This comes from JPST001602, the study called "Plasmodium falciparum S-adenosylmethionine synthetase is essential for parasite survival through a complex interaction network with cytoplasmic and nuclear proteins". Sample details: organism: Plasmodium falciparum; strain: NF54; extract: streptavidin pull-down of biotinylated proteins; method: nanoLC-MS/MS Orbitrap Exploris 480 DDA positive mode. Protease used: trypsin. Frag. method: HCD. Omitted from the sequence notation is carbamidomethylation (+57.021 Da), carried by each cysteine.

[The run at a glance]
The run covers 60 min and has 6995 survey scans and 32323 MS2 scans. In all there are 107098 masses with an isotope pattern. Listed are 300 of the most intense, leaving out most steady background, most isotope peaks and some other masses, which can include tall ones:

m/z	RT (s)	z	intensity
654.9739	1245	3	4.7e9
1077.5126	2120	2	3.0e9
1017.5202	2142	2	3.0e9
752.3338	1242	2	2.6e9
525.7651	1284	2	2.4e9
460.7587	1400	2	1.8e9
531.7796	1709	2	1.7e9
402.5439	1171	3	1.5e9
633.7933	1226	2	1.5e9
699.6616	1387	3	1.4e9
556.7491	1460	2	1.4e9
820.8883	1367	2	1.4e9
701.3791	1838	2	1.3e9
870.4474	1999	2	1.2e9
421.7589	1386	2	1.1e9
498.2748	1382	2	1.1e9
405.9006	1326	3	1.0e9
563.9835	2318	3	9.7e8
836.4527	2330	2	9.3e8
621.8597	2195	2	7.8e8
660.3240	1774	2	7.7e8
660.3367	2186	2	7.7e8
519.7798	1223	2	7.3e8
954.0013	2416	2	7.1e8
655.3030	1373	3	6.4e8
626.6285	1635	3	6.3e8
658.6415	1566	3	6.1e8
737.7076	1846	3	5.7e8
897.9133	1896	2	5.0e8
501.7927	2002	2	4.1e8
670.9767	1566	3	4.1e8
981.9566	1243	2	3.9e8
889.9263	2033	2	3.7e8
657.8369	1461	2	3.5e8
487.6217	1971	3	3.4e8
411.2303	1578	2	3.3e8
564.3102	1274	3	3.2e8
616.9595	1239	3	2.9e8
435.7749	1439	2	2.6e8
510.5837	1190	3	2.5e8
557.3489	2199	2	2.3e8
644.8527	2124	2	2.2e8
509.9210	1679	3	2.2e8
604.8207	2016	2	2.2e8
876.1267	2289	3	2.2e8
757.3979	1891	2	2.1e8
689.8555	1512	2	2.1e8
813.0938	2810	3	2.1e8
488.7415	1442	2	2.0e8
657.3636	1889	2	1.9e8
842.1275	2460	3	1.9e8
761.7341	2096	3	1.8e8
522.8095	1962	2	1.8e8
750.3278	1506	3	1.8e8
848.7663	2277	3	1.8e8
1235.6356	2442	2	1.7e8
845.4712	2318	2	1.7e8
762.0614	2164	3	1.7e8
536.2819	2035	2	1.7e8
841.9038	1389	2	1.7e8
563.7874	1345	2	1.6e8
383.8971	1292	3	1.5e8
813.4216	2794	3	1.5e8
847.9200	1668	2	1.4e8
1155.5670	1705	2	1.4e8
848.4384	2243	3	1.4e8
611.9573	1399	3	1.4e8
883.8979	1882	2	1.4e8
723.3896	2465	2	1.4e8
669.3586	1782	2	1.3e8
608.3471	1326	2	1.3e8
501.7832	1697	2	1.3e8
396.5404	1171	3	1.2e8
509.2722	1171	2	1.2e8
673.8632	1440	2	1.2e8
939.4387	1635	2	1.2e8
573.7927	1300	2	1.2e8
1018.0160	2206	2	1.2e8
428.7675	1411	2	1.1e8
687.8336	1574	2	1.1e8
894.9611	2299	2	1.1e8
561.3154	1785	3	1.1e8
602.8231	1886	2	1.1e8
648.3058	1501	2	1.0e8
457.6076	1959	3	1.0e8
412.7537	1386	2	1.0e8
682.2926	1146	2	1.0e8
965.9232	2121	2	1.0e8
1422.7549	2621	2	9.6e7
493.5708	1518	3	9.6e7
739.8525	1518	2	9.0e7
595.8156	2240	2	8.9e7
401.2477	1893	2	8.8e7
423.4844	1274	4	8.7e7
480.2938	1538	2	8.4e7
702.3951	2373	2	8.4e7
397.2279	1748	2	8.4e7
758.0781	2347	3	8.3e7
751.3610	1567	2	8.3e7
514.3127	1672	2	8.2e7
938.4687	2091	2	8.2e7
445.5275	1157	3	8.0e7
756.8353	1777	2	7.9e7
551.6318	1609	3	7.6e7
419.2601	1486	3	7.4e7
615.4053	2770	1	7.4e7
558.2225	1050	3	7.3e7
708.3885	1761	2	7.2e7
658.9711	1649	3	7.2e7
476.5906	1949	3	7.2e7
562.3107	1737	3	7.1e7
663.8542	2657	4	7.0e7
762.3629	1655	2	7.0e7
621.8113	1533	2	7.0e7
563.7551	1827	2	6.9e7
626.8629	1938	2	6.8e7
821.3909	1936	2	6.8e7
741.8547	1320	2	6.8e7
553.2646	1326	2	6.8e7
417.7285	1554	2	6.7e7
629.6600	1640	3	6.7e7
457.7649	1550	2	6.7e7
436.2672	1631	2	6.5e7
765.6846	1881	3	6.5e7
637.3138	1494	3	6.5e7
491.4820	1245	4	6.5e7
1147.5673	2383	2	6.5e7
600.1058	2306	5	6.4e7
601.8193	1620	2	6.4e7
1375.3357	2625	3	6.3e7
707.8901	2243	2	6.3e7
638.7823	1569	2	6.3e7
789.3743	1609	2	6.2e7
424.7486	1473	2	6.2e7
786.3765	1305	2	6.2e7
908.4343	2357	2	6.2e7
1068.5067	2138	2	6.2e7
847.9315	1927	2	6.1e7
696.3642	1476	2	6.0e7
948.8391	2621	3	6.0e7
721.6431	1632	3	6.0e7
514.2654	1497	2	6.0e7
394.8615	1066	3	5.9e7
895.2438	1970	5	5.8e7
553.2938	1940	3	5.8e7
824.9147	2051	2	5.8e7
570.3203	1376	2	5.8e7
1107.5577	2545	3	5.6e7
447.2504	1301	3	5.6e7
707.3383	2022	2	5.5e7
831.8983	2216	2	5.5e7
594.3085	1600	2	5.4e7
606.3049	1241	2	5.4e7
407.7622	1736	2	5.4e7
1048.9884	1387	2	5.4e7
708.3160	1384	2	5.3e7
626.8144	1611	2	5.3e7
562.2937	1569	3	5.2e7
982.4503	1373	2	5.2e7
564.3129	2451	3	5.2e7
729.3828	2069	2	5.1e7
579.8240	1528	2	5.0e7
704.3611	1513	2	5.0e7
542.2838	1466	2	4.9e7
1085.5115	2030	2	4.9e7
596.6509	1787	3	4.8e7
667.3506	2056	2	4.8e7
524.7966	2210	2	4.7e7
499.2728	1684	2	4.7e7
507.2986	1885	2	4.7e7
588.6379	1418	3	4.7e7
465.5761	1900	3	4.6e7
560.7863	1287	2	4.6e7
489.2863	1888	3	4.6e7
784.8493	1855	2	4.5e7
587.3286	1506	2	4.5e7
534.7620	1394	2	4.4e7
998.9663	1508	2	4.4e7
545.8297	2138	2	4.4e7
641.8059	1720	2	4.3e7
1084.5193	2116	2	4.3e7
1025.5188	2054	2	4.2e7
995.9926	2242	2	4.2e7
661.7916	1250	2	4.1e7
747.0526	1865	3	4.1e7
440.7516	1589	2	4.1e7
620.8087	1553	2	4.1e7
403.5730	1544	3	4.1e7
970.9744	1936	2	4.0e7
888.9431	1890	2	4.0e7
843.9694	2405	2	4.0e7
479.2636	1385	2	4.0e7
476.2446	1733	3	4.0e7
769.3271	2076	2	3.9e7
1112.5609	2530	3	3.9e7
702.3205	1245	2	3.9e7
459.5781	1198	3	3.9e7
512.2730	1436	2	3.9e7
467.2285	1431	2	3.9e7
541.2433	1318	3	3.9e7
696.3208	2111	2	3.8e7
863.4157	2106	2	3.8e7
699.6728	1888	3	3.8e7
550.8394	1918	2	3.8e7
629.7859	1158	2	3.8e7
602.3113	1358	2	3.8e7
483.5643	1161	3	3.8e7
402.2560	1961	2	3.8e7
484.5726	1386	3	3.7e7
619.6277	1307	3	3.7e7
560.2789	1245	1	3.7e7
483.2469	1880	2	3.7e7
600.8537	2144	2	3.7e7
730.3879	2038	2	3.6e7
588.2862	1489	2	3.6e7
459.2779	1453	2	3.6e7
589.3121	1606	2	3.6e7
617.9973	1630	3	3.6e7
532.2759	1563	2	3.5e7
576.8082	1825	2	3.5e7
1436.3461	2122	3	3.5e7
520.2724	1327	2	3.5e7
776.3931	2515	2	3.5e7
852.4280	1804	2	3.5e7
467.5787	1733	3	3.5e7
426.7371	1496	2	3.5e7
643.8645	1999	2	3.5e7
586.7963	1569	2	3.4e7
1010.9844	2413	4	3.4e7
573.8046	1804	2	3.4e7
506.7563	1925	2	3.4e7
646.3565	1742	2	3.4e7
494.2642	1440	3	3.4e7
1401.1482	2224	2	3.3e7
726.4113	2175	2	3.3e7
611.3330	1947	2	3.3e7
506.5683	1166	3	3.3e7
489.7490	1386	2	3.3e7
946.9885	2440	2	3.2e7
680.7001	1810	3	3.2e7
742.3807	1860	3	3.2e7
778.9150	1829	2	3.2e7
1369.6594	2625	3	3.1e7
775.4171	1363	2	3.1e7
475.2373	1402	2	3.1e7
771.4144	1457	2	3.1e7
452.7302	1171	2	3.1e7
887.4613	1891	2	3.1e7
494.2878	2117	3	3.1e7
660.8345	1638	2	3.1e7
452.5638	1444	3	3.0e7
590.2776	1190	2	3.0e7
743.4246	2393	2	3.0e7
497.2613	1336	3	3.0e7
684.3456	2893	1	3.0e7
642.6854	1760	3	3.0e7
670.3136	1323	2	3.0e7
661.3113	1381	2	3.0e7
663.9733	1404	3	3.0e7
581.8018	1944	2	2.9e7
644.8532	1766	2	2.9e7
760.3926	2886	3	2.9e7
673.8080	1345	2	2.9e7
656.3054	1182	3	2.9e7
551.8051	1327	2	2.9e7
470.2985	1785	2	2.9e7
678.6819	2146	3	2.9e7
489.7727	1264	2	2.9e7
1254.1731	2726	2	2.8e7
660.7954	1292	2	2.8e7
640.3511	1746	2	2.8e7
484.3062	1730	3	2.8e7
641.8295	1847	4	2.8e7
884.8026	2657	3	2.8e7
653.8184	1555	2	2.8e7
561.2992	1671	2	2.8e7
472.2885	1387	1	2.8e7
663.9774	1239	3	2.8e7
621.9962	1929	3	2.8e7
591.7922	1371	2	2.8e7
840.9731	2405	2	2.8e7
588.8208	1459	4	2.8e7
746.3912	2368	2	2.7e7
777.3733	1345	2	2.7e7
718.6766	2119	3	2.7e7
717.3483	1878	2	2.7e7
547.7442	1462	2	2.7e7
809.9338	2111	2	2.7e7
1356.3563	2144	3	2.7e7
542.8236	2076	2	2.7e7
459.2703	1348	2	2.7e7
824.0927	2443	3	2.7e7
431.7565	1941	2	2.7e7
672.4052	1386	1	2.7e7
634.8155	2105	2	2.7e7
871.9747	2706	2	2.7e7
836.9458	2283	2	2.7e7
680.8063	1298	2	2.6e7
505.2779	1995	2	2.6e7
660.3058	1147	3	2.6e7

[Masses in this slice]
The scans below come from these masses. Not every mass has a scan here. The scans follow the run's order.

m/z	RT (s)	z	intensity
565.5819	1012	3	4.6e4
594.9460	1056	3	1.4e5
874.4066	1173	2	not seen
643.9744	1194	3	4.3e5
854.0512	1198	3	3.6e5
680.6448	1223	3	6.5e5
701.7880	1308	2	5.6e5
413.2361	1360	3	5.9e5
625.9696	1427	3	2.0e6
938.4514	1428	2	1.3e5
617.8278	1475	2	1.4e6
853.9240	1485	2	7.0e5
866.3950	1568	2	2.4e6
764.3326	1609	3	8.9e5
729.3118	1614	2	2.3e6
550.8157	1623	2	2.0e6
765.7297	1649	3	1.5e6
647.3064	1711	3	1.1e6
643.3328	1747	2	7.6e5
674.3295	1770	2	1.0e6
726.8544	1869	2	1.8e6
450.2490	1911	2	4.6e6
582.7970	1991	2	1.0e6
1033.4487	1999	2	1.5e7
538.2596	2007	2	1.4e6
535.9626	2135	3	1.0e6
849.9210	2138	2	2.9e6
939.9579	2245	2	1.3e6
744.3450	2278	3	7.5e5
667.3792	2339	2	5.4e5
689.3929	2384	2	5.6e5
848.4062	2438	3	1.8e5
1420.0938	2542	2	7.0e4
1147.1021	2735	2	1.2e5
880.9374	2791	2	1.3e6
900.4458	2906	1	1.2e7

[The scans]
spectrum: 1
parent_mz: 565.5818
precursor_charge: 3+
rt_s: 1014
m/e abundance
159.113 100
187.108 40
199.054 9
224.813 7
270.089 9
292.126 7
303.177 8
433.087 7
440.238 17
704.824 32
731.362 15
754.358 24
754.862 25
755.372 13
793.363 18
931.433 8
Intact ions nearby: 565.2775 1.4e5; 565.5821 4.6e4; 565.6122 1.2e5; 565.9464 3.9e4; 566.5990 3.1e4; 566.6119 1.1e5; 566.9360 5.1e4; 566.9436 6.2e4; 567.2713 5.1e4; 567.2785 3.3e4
Assignments: none
Match: no reliable match

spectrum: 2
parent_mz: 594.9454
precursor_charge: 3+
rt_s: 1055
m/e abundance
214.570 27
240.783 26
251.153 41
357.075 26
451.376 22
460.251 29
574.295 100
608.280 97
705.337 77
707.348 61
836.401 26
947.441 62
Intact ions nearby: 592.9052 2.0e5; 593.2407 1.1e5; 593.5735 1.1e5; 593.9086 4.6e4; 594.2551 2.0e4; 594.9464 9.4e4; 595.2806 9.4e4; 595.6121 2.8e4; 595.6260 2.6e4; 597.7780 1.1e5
Assignments: 460.251 [y(4)], 574.295 [y(5)], 705.337 [y(6)], 947.441 [y(8)], 251.153 [b(2)], 608.280 [b(5)], 707.348 [b(6)], 836.401 [b(7)]
Match: HINDQVENQMNSPTR
How sure: confident, 99%

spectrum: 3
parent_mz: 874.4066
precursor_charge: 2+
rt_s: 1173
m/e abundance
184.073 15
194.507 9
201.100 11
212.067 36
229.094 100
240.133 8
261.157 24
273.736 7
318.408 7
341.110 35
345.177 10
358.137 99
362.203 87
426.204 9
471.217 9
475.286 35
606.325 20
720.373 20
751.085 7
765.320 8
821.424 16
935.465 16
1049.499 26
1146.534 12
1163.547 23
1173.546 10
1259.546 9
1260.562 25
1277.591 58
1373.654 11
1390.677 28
Assignments: 261.157 [y(2)], 362.203 [y(3)], 475.286 [y(4)], 606.325 [y(5)], 720.373 [y(6)], 821.424 [y(7)], 935.465 [y(8)], 1049.499 [y(9)], 1163.547 [y(10)], 1277.591 [y(11)], 1390.677 [y(12)], 229.094 [b(2)], 358.137 [b(3)], 471.217 [b(4)], 345.177 [y(3)-NH3], 1146.534 [y(10)-NH3], 1260.562 [y(11)-NH3], 1373.654 [y(12)-NH3], 212.067 [b(2)-NH3], 341.110 [b(3)-NH3], 201.100 [a(2)]
Match: NNELNNNNTNMITNK
How sure: confident, 99%

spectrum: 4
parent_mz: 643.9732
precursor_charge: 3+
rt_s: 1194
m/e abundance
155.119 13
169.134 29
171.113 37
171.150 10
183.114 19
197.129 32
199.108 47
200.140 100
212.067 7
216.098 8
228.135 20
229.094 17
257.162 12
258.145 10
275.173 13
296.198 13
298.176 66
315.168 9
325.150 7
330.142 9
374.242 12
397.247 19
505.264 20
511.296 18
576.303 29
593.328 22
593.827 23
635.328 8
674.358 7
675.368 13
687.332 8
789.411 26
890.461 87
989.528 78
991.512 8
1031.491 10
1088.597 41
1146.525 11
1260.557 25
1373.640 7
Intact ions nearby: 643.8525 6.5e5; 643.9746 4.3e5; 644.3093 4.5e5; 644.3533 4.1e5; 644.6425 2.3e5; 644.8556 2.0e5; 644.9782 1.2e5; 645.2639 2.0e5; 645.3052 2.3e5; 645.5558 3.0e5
Assignments: 374.242 [y(3)], 511.296 [y(4)], 674.358 [y(5)], 1031.491 [y(8)], 1146.525 [y(9)], 1260.557 [y(10)], 1373.640 [y(11)], 687.332 [y(11)^2+], 228.135 [b(2)], 325.150 [b(3)-NH3], 200.140 [a(2)], 330.142 [int(NNT)]
Match: NINNTLNDDNQYHNIK
How sure: confident, 99%
Looks chimeric with: TPVVTNVATEQK, charge 2, m/z 643.85; its peaks: 199.108 [b(2)], 275.173 [y(2)], 298.176 [b(3)], 397.247 [b(4)], 505.264 [y(4)], 576.303 [y(5)], 675.368 [y(6)], 789.411 [y(7)], 890.461 [y(8)], 989.528 [y(9)], 1088.597 [y(10)]

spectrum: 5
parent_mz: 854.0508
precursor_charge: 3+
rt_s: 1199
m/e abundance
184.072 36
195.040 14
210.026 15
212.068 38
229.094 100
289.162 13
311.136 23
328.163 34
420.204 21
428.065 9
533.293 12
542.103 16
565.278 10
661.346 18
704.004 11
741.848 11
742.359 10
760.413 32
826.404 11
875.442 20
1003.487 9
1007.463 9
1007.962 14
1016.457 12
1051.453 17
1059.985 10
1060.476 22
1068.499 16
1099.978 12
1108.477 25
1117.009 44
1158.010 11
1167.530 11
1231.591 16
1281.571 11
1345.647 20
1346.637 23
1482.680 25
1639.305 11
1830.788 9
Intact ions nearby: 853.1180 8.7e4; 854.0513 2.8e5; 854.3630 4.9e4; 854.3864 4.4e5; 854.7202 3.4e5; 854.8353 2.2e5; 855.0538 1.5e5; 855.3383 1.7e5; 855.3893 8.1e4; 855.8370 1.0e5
Assignments: 289.162 [y(2)], 420.204 [y(3)], 533.293 [y(4)], 661.346 [y(5)], 760.413 [y(6)], 875.442 [y(7)], 1003.487 [y(8)], 1231.591 [y(10)], 1345.647 [y(11)], 1482.680 [y(12)], 741.848 [y(12)^2+], 1016.457 [y(17)^2+], 1059.985 [y(18)^2+], 1117.009 [y(19)^2+], 229.094 [b(2)], 328.163 [b(3)], 1007.463 [y(17)-H2O^2+], 1051.453 [y(18)-NH3^2+], 1108.477 [y(19)-NH3^2+], 1158.010 [y(20)-NH3^2+], 212.068 [b(2)-NH3], 311.136 [b(3)-NH3], 1007.962 [y(17)-H2O^2+ isotope]
Match: NNVNSSNSNFHNNNQDVQIMNR
How sure: confident, 99%

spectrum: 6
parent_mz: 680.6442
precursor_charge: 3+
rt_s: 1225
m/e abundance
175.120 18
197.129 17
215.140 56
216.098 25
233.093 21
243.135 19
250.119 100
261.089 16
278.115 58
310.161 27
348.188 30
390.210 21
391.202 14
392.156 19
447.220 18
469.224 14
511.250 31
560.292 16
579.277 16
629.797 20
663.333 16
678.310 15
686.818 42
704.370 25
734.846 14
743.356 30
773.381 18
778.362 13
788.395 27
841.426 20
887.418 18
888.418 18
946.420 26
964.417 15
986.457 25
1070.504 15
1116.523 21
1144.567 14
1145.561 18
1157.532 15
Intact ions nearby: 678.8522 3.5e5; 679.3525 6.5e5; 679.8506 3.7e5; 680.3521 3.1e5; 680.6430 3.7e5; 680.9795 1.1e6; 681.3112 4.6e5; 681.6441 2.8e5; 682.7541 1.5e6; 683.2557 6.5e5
Assignments: 175.120 [y(1)], 390.210 [y(3)], 704.370 [y(6)], 841.426 [y(7)], 1070.504 [y(9)], 1157.532 [y(10)], 579.277 [y(10)^2+], 629.797 [y(11)^2+], 686.818 [y(12)^2+], 743.356 [y(13)^2+], 278.115 [b(2)], 392.156 [b(3)], 678.310 [y(12)-NH3^2+], 734.846 [y(13)-NH3^2+], 261.089 [b(2)-NH3], 250.119 [a(2)], 216.098 [int(NT)], 391.202 [int(NYL)]
Match: NYNYLNTSNDHSNLSQR
How sure: confident, 99%

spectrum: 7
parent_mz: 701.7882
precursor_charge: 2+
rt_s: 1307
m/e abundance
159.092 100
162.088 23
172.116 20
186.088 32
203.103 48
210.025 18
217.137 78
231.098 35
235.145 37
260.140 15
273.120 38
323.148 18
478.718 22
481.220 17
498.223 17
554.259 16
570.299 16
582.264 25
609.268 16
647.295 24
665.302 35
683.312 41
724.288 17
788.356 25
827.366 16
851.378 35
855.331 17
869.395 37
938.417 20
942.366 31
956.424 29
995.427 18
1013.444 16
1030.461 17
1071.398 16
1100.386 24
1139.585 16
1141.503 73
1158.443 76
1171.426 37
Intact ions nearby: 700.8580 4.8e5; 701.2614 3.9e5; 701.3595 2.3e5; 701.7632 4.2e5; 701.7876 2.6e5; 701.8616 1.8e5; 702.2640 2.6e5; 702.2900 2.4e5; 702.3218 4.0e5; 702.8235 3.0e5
Assignments: 609.268 [y(5)], 724.288 [y(6)], 855.331 [y(7)], 942.366 [y(8)], 1071.398 [y(9)], 1158.443 [y(10)], 217.137 [a(2)]
Match: MLSESMDESSMR
How sure: confident, 99%

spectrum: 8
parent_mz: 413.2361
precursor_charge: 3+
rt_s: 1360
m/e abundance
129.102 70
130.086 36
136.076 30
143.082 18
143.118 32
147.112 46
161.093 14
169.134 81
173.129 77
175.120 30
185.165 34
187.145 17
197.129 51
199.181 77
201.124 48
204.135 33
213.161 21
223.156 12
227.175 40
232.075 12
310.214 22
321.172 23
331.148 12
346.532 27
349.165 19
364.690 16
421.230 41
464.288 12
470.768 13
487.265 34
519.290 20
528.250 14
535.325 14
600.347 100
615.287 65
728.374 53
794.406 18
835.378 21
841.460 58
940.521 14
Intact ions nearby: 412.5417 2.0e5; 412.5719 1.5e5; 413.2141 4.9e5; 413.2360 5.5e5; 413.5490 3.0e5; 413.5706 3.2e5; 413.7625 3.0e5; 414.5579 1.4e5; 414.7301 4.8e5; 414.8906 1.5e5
Assignments: 175.120 [y(1)], 528.250 [y(4)], 615.287 [y(5)], 728.374 [y(6)], 364.690 [y(6)^2+], 841.460 [y(7)], 421.230 [y(7)^2+], 940.521 [y(8)], 470.768 [y(8)^2+], 519.290 [y(9)^2+], 346.532 [y(9)^3+], 201.124 [b(2)], 173.129 [a(2)], 310.214 [int(PVL)]
Match: VTPVLLSHTDR
How sure: confident, 99%

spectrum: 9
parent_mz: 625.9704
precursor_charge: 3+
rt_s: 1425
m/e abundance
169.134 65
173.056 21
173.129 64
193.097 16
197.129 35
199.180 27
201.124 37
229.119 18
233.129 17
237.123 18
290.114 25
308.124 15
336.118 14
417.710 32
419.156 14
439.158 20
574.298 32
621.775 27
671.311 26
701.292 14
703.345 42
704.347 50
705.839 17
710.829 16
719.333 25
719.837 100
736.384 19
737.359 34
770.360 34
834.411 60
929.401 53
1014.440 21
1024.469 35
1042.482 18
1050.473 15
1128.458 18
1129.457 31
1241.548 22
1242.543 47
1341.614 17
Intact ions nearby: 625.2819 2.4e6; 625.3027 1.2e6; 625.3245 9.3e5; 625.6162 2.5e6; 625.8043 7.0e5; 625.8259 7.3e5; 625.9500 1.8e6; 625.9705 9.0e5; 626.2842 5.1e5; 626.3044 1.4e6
Assignments: 574.298 [y(5)], 737.359 [y(6)], 834.411 [y(7)], 417.710 [y(7)^2+], 229.119 [b(2)], 929.401 [b(8)], 1042.482 [b(9)], 1024.469 [b(9)-H2O], 201.124 [a(2)], 439.158 [int(AHDD)]
Match: IDYVAHDDIPYANNQK
How sure: fairly confident, 90%

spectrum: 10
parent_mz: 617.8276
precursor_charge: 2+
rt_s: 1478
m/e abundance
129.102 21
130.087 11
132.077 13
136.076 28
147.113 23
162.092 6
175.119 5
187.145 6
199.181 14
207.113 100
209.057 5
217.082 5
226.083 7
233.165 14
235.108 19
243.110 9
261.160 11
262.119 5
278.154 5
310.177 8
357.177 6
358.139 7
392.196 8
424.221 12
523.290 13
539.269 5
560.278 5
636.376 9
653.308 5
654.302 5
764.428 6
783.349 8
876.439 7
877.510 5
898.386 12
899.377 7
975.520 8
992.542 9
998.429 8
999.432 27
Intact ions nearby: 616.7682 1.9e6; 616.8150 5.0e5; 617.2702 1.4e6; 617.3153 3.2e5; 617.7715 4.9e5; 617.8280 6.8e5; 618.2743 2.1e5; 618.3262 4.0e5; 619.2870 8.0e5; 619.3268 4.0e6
Assignments: 147.113 [y(1)], 310.177 [y(2)], 424.221 [y(3)], 523.290 [y(4)], 636.376 [y(5)], 764.428 [y(6)], 877.510 [y(7)], 992.542 [y(8)], 243.110 [b(2)], 358.139 [b(3)], 129.102 [y(1)-H2O], 130.087 [y(1)-NH3], 975.520 [y(8)-NH3], 226.083 [b(2)-NH3], 357.177 [int(QDL)], 136.076 [Y immonium]
Match: NQDLQIVNYK
How sure: confident, 99%
Looks chimeric with: SFTDENFNMK, charge 2, m/z 616.77; its peaks: 235.108 [b(2)], 278.154 [y(2)], 392.196 [y(3)], 539.269 [y(4)], 653.308 [y(5)], 998.429 [y(8)]

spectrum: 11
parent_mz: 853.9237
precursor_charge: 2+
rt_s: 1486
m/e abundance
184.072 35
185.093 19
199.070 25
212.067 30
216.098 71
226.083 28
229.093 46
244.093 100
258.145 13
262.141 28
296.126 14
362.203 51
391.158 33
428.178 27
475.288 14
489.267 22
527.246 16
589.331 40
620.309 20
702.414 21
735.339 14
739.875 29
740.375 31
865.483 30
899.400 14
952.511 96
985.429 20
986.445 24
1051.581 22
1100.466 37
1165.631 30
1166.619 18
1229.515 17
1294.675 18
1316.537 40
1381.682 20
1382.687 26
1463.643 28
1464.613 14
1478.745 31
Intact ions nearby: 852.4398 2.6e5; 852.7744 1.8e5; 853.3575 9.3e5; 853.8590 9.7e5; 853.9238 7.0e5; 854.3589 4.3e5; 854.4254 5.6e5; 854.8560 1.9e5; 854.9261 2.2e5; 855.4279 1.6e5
Assignments: 362.203 [y(3)], 475.288 [y(4)], 589.331 [y(5)], 702.414 [y(6)], 865.483 [y(7)], 952.511 [y(8)], 1051.581 [y(9)], 1165.631 [y(10)], 1294.675 [y(11)], 1381.682 [y(12)], 1478.745 [y(13)], 739.875 [y(13)^2+], 229.093 [b(2)], 258.145 [y(2)-NH3], 212.067 [b(2)-NH3], 185.093 [int(PS)], 216.098 [int(SQ)], 428.178 [int(NPSE)], 527.246 [int(PSENV)], 740.375 [y(13)^2+ isotope], 1382.687 [y(12) isotope]
Match: NNPSENVSYINISQK
How sure: confident, 99%
Looks chimeric with: NEFSENSYDMNIDK, charge 2, m/z 853.36; its peaks: 244.093 [b(2)], 262.141 [y(2)], 489.267 [y(4)], 620.309 [y(5)], 735.339 [y(6)], 985.429 [y(8)]

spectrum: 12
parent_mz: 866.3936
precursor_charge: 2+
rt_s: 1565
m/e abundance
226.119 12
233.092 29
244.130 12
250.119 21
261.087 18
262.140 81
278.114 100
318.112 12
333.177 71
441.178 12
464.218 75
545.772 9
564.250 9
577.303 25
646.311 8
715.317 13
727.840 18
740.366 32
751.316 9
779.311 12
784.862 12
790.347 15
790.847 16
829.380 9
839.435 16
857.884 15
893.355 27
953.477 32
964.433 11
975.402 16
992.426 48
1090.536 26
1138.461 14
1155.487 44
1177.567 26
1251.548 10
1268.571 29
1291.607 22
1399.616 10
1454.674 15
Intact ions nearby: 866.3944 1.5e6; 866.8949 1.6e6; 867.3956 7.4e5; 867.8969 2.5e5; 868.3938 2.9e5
Assignments: 262.140 [y(2)], 333.177 [y(3)], 464.218 [y(4)], 577.303 [y(5)], 740.366 [y(6)], 839.435 [y(7)], 953.477 [y(8)], 1090.536 [y(9)], 545.772 [y(9)^2+], 1177.567 [y(10)], 1291.607 [y(11)], 646.311 [y(11)^2+], 1454.674 [y(12)], 727.840 [y(12)^2+], 784.862 [y(13)^2+], 278.114 [b(2)], 441.178 [b(3)], 779.311 [b(6)], 893.355 [b(7)], 992.426 [b(8)], 1155.487 [b(9)], 1268.571 [b(10)], 1399.616 [b(11)], 244.130 [y(2)-H2O], 261.087 [b(2)-NH3], 975.402 [b(8)-NH3], 1138.461 [b(9)-NH3], 1251.548 [b(10)-NH3], 250.119 [a(2)], 751.316 [a(6)], 964.433 [a(8)], 857.884 [precursor-NH3^2+], 318.112 [int(MAD)]
Match: YNYNSHNVYIMADK
How sure: confident, 99%

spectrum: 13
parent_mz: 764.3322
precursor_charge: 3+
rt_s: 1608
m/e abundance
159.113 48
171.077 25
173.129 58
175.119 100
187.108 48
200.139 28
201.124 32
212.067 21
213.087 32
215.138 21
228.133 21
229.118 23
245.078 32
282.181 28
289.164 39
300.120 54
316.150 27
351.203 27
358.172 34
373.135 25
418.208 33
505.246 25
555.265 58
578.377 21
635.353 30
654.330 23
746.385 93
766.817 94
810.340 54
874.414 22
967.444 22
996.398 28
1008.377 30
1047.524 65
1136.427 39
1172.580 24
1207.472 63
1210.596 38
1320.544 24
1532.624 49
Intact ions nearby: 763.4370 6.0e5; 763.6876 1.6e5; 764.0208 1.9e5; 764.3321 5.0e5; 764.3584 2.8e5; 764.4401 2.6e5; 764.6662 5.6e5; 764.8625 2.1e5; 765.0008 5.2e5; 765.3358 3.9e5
Assignments: none
Match: unassigned

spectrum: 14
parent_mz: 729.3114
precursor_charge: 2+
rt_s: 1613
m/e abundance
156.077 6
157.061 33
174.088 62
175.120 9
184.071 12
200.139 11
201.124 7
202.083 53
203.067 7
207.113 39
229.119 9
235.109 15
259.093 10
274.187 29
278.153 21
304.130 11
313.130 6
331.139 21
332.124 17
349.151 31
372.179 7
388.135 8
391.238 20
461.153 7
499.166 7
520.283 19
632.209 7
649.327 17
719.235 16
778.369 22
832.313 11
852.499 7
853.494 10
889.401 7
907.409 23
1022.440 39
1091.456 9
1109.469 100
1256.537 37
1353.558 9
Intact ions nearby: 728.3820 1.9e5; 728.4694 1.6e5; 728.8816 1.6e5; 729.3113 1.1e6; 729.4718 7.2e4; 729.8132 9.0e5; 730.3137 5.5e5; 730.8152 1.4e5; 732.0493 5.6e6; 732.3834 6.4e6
Assignments: 278.153 [y(2)], 391.238 [y(3)], 520.283 [y(4)], 649.327 [y(5)], 778.369 [y(6)], 907.409 [y(7)], 1022.440 [y(8)], 1109.469 [y(9)], 1256.537 [y(10)], 202.083 [b(2)], 349.151 [b(3)], 889.401 [y(7)-H2O], 1091.456 [y(9)-H2O], 184.071 [b(2)-H2O], 331.139 [b(3)-H2O], 332.124 [b(3)-NH3], 174.088 [a(2)], 203.067 [int(SD)], 207.113 [int(SF-CO)], 235.109 [int(SF)], 259.093 [int(EE)], 372.179 [int(EEL)], 388.135 [int(EEE)], 461.153 [int(SDEE)]
Match: NSFSDEEEELMK
How sure: confident, 99%

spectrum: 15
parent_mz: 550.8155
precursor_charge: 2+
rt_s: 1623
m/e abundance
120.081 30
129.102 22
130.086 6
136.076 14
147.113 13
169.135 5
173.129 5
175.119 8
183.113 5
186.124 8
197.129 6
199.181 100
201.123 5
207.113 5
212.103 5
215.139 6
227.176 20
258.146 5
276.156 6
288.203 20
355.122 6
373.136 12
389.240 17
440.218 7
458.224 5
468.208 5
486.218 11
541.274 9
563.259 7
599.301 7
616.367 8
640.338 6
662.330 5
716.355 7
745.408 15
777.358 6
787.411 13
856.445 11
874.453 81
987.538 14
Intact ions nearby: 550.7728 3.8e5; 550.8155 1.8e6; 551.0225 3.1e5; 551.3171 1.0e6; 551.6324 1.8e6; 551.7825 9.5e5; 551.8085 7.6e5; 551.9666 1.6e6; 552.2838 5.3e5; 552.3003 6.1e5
Assignments: 147.113 [y(1)], 276.156 [y(2)], 389.240 [y(3)], 616.367 [y(5)], 745.408 [y(6)], 874.453 [y(7)], 987.538 [y(8)], 227.176 [b(2)], 599.301 [b(5)], 129.102 [y(1)-H2O], 130.086 [y(1)-NH3], 258.146 [y(2)-H2O], 856.445 [y(7)-H2O], 199.181 [a(2)], 373.136 [int(EEN)], 486.218 [int(IEEN)]
Match: LIEENILEK
How sure: confident, 99%

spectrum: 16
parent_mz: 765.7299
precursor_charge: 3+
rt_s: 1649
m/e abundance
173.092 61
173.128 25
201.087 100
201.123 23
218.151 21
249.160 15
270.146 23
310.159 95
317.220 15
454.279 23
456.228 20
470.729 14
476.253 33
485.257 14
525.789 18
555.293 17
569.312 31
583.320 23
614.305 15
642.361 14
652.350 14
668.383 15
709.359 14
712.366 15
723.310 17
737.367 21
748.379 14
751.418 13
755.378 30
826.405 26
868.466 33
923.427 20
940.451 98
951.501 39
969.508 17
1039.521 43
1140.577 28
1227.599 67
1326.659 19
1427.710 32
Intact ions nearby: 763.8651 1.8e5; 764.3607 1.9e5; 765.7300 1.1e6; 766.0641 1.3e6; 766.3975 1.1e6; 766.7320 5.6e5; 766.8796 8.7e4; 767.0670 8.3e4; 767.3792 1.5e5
Assignments: 218.151 [y(2)], 317.220 [y(3)], 454.279 [y(4)], 583.320 [y(5)], 712.366 [y(6)], 826.405 [y(7)], 940.451 [y(8)], 470.729 [y(8)^2+], 1039.521 [y(9)], 1140.577 [y(10)], 1227.599 [y(11)], 614.305 [y(11)^2+], 1326.659 [y(12)], 1427.710 [y(13)], 201.087 [b(2)], 755.378 [b(5)], 868.466 [b(6)], 969.508 [b(7)], 485.257 [b(7)^2+], 201.123 [y(2)-NH3], 923.427 [y(8)-NH3], 737.367 [b(5)-H2O], 951.501 [b(7)-H2O], 476.253 [b(7)-H2O^2+], 525.789 [b(8)-H2O^2+], 569.312 [b(9)-H2O^2+], 173.092 [a(2)], 456.228 [int(TK(bio))], 555.293 [int(VTK(bio))], 668.383 [int(VTK(bio)I)]
Match: AEVTK(bio)ITVSTVNNEEHVAK
How sure: fairly confident, 85%

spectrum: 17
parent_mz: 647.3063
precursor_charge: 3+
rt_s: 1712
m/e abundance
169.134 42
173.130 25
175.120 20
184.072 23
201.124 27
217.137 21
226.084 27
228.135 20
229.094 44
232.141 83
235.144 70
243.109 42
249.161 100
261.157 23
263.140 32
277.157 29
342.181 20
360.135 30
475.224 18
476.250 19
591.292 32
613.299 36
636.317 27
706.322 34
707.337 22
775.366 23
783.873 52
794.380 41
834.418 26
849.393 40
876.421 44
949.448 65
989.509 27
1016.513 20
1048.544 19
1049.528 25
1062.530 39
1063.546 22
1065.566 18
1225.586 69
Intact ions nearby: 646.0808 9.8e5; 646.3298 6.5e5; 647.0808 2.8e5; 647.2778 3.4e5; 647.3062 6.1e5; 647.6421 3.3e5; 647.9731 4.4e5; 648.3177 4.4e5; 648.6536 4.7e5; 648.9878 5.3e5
Assignments: 175.120 [y(1)], 232.141 [y(2)], 591.292 [y(5)], 706.322 [y(6)], 834.418 [y(7)], 949.448 [y(8)], 475.224 [y(8)^2+], 1062.530 [y(9)], 1225.586 [y(10)], 613.299 [y(10)^2+], 783.873 [y(13)^2+], 849.393 [y(14)^2+], 243.109 [b(2)], 775.366 [y(13)-NH3^2+], 226.084 [b(2)-NH3], 228.135 [int(NI)], 229.094 [int(NN)], 249.161 [int(IY-CO)], 277.157 [int(IY)], 360.135 [int(MNN)]
Match: NQMNNIYIDKDMLDGR
How sure: confident, 99%

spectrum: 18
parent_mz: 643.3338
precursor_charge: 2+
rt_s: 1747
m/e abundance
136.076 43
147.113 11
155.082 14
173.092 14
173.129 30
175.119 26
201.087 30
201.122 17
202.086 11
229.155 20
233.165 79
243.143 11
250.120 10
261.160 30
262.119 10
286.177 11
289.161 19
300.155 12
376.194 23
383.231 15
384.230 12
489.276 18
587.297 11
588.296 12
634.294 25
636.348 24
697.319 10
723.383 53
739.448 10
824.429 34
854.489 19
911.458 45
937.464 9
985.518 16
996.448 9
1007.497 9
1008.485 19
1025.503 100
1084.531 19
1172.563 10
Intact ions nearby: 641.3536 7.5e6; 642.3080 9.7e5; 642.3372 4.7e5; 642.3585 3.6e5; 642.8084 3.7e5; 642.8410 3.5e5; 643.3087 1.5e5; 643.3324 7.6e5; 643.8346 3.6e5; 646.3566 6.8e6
Assignments: 175.119 [y(1)], 289.161 [y(2)], 376.194 [y(3)], 489.276 [y(4)], 636.348 [y(5)], 723.383 [y(6)], 824.429 [y(7)], 911.458 [y(8)], 1025.503 [y(9)], 1172.563 [y(10)], 261.160 [b(2)], 1007.497 [y(9)-H2O], 1008.485 [y(9)-NH3], 233.165 [a(2)], 173.129 [int(IS-CO)], 201.122 [int(IS)], 262.119 [int(FN)]
Match: LFNSTSFISNR
How sure: confident, 99%

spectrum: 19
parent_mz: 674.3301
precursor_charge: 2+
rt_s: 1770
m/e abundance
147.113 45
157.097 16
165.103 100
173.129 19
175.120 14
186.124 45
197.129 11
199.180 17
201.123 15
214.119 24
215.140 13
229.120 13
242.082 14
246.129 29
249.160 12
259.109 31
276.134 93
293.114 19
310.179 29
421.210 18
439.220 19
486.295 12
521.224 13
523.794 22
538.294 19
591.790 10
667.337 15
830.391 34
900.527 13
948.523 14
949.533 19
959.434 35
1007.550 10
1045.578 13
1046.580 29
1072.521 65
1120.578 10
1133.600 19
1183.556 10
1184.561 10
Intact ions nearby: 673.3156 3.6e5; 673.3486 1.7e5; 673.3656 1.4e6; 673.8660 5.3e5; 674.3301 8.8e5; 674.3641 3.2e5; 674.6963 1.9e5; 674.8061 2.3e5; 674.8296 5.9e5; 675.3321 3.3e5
Assignments: 147.113 [y(1)], 310.179 [y(2)], 439.220 [y(3)], 538.294 [y(4)], 667.337 [y(5)], 830.391 [y(6)], 959.434 [y(7)], 1072.521 [y(8)], 276.134 [b(2)], 421.210 [y(3)-H2O], 1183.556 [y(9)-NH3], 591.790 [y(9)-H2O^2+], 259.109 [b(2)-NH3], 201.123 [int(EV-CO)], 229.120 [int(EV)], 293.114 [int(EY)], 521.224 [int(EYEV)], 1184.561 [y(9)-NH3 isotope]
Match: FQIEYEVEYK
How sure: confident, 99%

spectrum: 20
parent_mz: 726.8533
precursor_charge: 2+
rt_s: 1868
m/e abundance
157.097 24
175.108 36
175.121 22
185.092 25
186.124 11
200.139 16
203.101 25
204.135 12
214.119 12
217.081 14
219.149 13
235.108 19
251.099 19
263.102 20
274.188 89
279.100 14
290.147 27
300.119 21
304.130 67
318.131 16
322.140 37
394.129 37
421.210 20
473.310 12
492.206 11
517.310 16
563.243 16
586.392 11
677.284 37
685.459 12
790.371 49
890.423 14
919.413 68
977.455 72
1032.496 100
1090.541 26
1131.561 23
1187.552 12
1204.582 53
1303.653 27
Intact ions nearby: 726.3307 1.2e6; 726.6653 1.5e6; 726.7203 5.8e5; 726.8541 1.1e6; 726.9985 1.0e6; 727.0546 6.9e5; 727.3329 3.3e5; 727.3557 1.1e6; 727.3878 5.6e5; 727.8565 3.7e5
Assignments: 175.121 [y(1)], 290.147 [y(2)], 492.206 [y(4)], 563.243 [y(5)], 677.284 [y(6)], 790.371 [y(7)], 919.413 [y(8)], 1032.496 [y(9)], 1131.561 [y(10)], 322.140 [b(3)], 421.210 [b(4)], 304.130 [b(3)-H2O], 235.108 [int(SF)]
Match: SSFVLELNASDDR
How sure: confident, 99%
Looks chimeric with: TTDYDFMVNISEEDKDVR, charge 3, m/z 726.33; its peaks: 203.101 [b(2)], 274.188 [y(2)], 318.131 [b(3)], 517.310 [y(4)], 890.423 [y(7)], 977.455 [y(8)], 1090.541 [y(9)], 1204.582 [y(10)], 1303.653 [y(11)]

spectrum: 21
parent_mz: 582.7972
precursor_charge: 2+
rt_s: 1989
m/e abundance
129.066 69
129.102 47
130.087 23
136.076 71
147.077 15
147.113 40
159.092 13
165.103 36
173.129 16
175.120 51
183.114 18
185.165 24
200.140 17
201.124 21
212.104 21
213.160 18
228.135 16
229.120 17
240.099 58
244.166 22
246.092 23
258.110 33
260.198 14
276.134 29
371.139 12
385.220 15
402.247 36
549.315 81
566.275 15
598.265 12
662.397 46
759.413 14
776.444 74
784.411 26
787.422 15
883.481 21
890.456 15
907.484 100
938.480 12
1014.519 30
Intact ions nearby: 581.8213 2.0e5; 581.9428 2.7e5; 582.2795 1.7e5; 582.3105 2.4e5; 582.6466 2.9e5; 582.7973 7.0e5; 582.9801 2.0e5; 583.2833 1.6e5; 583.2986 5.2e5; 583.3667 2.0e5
Assignments: 175.120 [y(1)], 402.247 [y(3)], 549.315 [y(4)], 662.397 [y(5)], 776.444 [y(6)], 907.484 [y(7)], 258.110 [b(2)], 385.220 [y(3)-NH3], 759.413 [y(6)-NH3], 890.456 [y(7)-NH3], 240.099 [b(2)-H2O], 371.139 [b(3)-H2O], 598.265 [b(5)-H2O], 200.140 [int(NL-CO)], 228.135 [int(NL)], 246.092 [int(MN)]
Match: EQMNLFNLR
How sure: confident, 99%

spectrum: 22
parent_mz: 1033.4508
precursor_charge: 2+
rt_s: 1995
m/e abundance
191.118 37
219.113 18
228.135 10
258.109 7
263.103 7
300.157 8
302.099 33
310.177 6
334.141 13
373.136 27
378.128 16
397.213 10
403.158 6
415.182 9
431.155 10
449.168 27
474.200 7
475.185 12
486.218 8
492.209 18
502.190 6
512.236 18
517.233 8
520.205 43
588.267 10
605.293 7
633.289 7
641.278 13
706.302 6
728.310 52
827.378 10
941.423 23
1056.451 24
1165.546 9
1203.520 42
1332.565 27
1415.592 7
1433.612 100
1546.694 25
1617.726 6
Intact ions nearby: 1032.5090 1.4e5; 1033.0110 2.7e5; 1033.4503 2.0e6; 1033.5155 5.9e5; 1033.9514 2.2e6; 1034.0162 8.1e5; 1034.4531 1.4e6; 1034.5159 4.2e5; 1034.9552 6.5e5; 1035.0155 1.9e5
Assignments: 310.177 [y(2)], 397.213 [y(3)], 512.236 [y(4)], 641.278 [y(5)], 728.310 [y(6)], 827.378 [y(7)], 941.423 [y(8)], 1056.451 [y(9)], 1203.520 [y(10)], 1332.565 [y(11)], 1433.612 [y(12)], 1546.694 [y(13)], 1617.726 [y(14)], 219.113 [b(2)], 334.141 [b(3)], 449.168 [b(4)], 520.205 [b(5)], 633.289 [b(6)], 1415.592 [y(12)-H2O], 431.155 [b(4)-H2O], 502.190 [b(5)-H2O], 191.118 [a(2)], 492.209 [a(5)], 605.293 [a(6)], 263.103 [int(FD)], 300.157 [int(DAI)], 302.099 [int(DDA)], 378.128 [int(FDD)], 415.182 [int(DDAI)]
Match: AFDDAITEFDNVSEDSYK
How sure: confident, 99%

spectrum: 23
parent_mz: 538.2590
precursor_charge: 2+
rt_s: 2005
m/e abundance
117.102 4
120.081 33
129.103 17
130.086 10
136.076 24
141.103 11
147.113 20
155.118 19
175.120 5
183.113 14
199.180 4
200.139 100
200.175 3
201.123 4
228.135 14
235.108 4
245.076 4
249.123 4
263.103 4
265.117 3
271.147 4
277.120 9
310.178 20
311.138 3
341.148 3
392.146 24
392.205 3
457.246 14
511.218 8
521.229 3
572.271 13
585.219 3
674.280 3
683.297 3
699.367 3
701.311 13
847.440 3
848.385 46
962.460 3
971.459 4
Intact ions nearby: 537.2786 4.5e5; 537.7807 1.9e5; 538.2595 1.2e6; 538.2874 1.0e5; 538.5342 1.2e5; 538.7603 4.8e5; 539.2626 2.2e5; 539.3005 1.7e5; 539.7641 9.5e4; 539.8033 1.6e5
Assignments: 147.113 [y(1)], 310.178 [y(2)], 457.246 [y(3)], 572.271 [y(4)], 701.311 [y(5)], 848.385 [y(6)], 228.135 [b(2)], 129.103 [y(1)-H2O], 130.086 [y(1)-NH3], 683.297 [y(5)-H2O], 200.139 [a(2)], 235.108 [int(DF-CO)], 245.076 [int(ED)], 249.123 [int(FE-CO)], 263.103 [int(DF)], 277.120 [int(FE)], 311.138 [int(FY)], 392.146 [int(FED)], 120.081 [F immonium], 136.076 [Y immonium]
Match: NIFEDFYK
How sure: confident, 99%

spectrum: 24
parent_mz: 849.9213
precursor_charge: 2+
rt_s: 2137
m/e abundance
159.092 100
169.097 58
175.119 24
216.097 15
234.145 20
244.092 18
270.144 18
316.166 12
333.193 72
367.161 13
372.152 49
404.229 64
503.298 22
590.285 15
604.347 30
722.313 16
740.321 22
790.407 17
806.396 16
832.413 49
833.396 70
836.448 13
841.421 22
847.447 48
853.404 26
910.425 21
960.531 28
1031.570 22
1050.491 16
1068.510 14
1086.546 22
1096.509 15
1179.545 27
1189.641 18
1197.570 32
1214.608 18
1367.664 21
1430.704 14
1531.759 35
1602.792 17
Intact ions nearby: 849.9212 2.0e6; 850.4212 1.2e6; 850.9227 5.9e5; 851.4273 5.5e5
Assignments: 234.145 [y(2)], 836.448 [y(7)], 1086.546 [y(9)], 1214.608 [y(10)], 244.092 [b(2)], 372.152 [b(3)], 1197.570 [y(10)-NH3], 216.097 [a(2)]
Match: NEQIQSYFNDLISK
How sure: fairly confident, 90%

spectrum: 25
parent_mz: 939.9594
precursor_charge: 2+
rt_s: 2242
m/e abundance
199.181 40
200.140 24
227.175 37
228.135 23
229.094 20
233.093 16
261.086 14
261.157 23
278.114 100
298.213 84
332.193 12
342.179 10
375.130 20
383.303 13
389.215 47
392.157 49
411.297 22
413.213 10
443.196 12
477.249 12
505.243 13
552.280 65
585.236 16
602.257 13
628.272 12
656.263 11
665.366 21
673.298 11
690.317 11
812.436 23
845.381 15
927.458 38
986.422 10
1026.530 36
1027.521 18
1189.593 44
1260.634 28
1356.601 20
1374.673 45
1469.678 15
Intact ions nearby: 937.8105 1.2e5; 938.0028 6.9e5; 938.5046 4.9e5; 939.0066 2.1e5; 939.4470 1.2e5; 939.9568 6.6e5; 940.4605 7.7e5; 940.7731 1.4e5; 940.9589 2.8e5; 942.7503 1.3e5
Assignments: 261.157 [y(2)], 332.193 [y(3)], 389.215 [y(4)], 552.280 [y(5)], 665.366 [y(6)], 812.436 [y(7)], 927.458 [y(8)], 1026.530 [y(9)], 1189.593 [y(10)], 1260.634 [y(11)], 1374.673 [y(12)], 278.114 [b(2)], 392.157 [b(3)], 505.243 [b(4)], 690.317 [b(6)], 261.086 [b(2)-NH3], 375.130 [b(3)-NH3], 602.257 [b(5)-NH3], 673.298 [b(6)-NH3], 477.249 [a(4)], 200.140 [int(NL-CO)], 228.135 [int(NL)], 229.094 [int(NN)], 342.179 [int(NNL)], 413.213 [int(NLNA)]
Match: YNNLNAYVDFIYGANK
How sure: confident, 99%

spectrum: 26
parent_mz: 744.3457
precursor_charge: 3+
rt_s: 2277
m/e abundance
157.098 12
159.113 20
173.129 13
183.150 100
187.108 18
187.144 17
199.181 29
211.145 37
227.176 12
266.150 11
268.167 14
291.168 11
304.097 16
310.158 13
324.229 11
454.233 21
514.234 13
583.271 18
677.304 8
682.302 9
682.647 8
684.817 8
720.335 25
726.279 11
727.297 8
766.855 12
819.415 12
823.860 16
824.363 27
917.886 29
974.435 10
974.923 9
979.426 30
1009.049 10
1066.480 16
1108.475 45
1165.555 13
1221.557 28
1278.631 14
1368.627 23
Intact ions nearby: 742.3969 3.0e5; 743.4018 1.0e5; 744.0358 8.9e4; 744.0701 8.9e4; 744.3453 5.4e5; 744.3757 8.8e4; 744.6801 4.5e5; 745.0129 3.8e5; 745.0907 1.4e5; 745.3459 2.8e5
Assignments: 291.168 [y(3)], 454.233 [y(4)], 583.271 [y(5)], 720.335 [y(6)], 819.415 [y(7)], 979.426 [y(8)], 1108.475 [y(9)], 1221.557 [y(10)], 1368.627 [y(11)], 684.817 [y(11)^2+], 823.860 [y(13)^2+], 917.886 [y(15)^2+], 974.435 [y(16)^2+], 1066.480 [y(18)^2+], 187.108 [b(2)], 266.150 [b(3)-H2O], 159.113 [a(2)], 183.150 [int(PI-CO)], 211.145 [int(PI)], 268.167 [int(PIG)], 304.097 [int(GMD)], 514.234 [int(PIGMD)], 824.363 [y(13)^2+ isotope]
Match: VSPIGMDYFIECVHEYGSK
How sure: confident, 99%

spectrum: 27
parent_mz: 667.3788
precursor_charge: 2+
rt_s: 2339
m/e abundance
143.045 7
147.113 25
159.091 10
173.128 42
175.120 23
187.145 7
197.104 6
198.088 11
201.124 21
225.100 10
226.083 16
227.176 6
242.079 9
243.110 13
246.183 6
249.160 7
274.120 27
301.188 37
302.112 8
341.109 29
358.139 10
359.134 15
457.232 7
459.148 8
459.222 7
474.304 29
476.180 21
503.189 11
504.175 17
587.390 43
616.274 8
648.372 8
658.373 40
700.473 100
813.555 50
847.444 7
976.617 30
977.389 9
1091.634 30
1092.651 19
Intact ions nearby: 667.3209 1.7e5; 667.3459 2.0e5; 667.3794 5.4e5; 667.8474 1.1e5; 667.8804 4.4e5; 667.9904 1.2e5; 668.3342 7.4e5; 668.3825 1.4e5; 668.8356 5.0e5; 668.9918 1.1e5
Assignments: 175.120 [y(1)], 474.304 [y(4)], 587.390 [y(5)], 700.473 [y(6)], 813.555 [y(7)], 976.617 [y(8)], 1091.634 [y(9)], 243.110 [b(2)], 358.139 [b(3)], 225.100 [b(2)-H2O], 226.083 [b(2)-NH3], 341.109 [b(3)-NH3], 503.189 [b(4)-H2O], 504.175 [b(4)-NH3], 616.274 [b(5)-H2O], 658.373 [precursor-H2O^2+], 173.128 [int(LS-CO)], 201.124 [int(LS)], 227.176 [int(II)]
Match: QNDYIILSLVR
How sure: fairly confident, 90%
Next best: QNDYILLSLVR - doubtful, 5%
Leucine and isoleucine cannot be told apart here.

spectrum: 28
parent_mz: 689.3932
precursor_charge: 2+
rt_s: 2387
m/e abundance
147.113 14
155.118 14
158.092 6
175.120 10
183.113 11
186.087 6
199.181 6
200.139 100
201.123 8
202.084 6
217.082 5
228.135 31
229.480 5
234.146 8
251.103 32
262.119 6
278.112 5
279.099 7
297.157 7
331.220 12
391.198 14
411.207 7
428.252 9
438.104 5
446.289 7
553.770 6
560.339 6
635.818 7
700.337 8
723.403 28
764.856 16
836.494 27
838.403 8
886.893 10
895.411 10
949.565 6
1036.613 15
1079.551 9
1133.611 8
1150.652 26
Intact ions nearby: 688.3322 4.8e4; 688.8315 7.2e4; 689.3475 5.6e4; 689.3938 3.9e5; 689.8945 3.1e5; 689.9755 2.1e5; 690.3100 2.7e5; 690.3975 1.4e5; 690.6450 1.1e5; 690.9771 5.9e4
Assignments: 147.113 [y(1)], 234.146 [y(2)], 446.289 [y(4)], 560.339 [y(5)], 723.403 [y(6)], 836.494 [y(7)], 949.565 [y(8)], 1036.613 [y(9)], 1150.652 [y(10)], 228.135 [b(2)], 1133.611 [y(10)-NH3], 200.139 [a(2)], 183.113 [int(SL-H2O)], 201.123 [int(SL)], 202.084 [int(NS)], 278.112 [int(YN)], 391.198 [int(IYN)], 428.252 [int(INSL)]
Match: NINSLIYNLVSK
How sure: confident, 99%

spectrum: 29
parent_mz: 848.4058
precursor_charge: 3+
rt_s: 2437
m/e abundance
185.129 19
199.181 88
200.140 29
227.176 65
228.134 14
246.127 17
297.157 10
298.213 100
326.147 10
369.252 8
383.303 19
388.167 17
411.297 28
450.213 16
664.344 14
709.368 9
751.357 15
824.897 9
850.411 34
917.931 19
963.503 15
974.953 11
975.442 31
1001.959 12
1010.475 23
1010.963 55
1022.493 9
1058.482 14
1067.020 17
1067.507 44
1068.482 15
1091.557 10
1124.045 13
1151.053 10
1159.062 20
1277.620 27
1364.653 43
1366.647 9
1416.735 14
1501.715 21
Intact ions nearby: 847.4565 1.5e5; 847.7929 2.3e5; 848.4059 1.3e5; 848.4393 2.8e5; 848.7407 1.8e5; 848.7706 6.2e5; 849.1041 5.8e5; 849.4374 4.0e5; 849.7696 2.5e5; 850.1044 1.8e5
Assignments: 1416.735 [y(12)], 228.134 [b(2)], 388.167 [b(3)], 200.140 [a(2)]
Match: NICIYGGSFDPITYAHEMVLDK
How sure: tentative, 60%
Looks chimeric with: LIALLANGEFHSGEQLGETLGMSR, charge 3, m/z 848.43; its peaks: 227.176 [b(2)], 298.213 [b(3)], 411.297 [b(4)], 450.213 [y(4)], 664.344 [y(6)], 850.411 [y(8)], 1091.557 [y(10)], 1277.620 [y(12)], 1364.653 [y(13)], 1501.715 [y(14)]

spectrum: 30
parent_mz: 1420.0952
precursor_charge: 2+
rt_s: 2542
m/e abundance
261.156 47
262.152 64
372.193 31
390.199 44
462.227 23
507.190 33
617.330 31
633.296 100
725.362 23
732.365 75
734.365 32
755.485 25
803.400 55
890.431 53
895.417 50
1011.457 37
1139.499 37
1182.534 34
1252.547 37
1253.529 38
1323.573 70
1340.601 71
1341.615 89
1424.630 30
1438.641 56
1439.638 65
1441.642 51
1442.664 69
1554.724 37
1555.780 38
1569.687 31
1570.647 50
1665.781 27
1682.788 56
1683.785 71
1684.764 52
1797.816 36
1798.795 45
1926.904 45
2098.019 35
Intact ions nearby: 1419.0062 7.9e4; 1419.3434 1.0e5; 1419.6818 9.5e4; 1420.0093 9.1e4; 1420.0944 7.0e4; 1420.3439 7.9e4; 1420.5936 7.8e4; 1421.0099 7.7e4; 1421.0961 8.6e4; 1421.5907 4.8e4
Assignments: 261.156 [y(2)], 390.199 [y(3)], 617.330 [y(5)], 732.365 [y(6)], 895.417 [y(7)], 1139.499 [y(9)], 1252.547 [y(10)], 1438.641 [y(12)], 1569.687 [y(13)], 1682.788 [y(14)], 372.193 [y(3)-H2O], 507.190 [int(YNND)], 1439.638 [y(12) isotope], 1683.785 [y(14) isotope]
Match: EMEYNNDFNLMDALEDYDNIENK
How sure: fairly confident, 90%

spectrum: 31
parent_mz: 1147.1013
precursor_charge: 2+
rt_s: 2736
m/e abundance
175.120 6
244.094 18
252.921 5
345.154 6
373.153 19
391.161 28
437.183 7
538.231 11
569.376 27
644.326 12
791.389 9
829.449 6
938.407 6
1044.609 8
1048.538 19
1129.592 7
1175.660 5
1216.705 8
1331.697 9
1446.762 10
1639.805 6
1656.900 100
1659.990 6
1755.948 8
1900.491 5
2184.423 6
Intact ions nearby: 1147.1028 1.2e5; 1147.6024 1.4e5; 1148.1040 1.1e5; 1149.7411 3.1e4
Assignments: 175.120 [y(1)], 569.376 [y(5)], 1044.609 [y(9)], 1216.705 [y(11)], 1446.762 [y(13)], 1656.900 [y(15)], 1755.948 [y(16)], 244.094 [b(2)], 391.161 [b(3)], 538.231 [b(4)], 373.153 [b(3)-H2O]
Match: ENFFVPIDDATFQTVPALIR
How sure: fairly confident, 90%

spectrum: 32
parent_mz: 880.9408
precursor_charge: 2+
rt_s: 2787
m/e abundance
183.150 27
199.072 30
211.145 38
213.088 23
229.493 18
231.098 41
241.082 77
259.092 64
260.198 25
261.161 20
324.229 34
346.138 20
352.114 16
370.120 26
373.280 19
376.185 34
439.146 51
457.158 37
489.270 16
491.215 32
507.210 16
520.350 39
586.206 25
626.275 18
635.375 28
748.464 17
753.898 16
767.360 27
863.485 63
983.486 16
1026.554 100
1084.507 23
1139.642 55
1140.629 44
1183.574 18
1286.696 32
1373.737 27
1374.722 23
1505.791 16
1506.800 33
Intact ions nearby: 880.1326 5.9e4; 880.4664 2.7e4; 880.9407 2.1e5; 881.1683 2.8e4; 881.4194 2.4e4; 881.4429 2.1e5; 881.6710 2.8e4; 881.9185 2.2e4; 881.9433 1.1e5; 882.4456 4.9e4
Assignments: 260.198 [y(2)], 373.280 [y(3)], 520.350 [y(4)], 635.375 [y(5)], 748.464 [y(6)], 863.485 [y(7)], 1026.554 [y(8)], 1139.642 [y(9)], 1286.696 [y(10)], 1373.737 [y(11)], 259.092 [b(2)], 241.082 [b(2)-H2O], 370.120 [b(3)-H2O], 457.158 [b(4)-H2O], 231.098 [a(2)], 261.161 [int(FL)], 376.185 [int(IDF)], 489.270 [int(IDFL)], 491.215 [int(DIDF)], 507.210 [int(YDID)]
Match: EEESFLYDIDFLIK
How sure: confident, 99%

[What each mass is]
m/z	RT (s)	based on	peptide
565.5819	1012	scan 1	not assigned
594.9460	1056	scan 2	HINDQVENQMNSPTR
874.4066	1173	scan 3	NNELNNNNTNMITNK
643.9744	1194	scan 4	NINNTLNDDNQYHNIK
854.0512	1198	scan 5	NNVNSSNSNFHNNNQDVQIMNR
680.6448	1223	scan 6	NYNYLNTSNDHSNLSQR
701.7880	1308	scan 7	MLSESMDESSMR
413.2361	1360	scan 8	VTPVLLSHTDR
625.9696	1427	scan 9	IDYVAHDDIPYANNQK
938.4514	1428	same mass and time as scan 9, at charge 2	IDYVAHDDIPYANNQK
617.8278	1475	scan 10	NQDLQIVNYK
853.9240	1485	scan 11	NNPSENVSYINISQK
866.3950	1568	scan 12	YNYNSHNVYIMADK
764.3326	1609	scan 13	not assigned
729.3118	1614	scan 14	NSFSDEEEELMK
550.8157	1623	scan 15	LIEENILEK
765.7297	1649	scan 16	AEVTK(bio)ITVSTVNNEEHVAK
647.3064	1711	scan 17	NQMNNIYIDKDMLDGR
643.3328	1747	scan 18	LFNSTSFISNR
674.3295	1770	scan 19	FQIEYEVEYK
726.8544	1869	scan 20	SSFVLELNASDDR
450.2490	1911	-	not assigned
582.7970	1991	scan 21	EQMNLFNLR
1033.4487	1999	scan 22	AFDDAITEFDNVSEDSYK
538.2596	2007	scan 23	NIFEDFYK
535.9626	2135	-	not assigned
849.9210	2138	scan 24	NEQIQSYFNDLISK
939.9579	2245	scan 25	YNNLNAYVDFIYGANK
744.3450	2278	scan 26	VSPIGMDYFIECVHEYGSK
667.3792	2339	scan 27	QNDYIILSLVR
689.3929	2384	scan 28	NINSLIYNLVSK
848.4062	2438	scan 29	NICIYGGSFDPITYAHEMVLDK (uncertain)
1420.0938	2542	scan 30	EMEYNNDFNLMDALEDYDNIENK
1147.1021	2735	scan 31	ENFFVPIDDATFQTVPALIR
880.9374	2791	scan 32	EEESFLYDIDFLIK
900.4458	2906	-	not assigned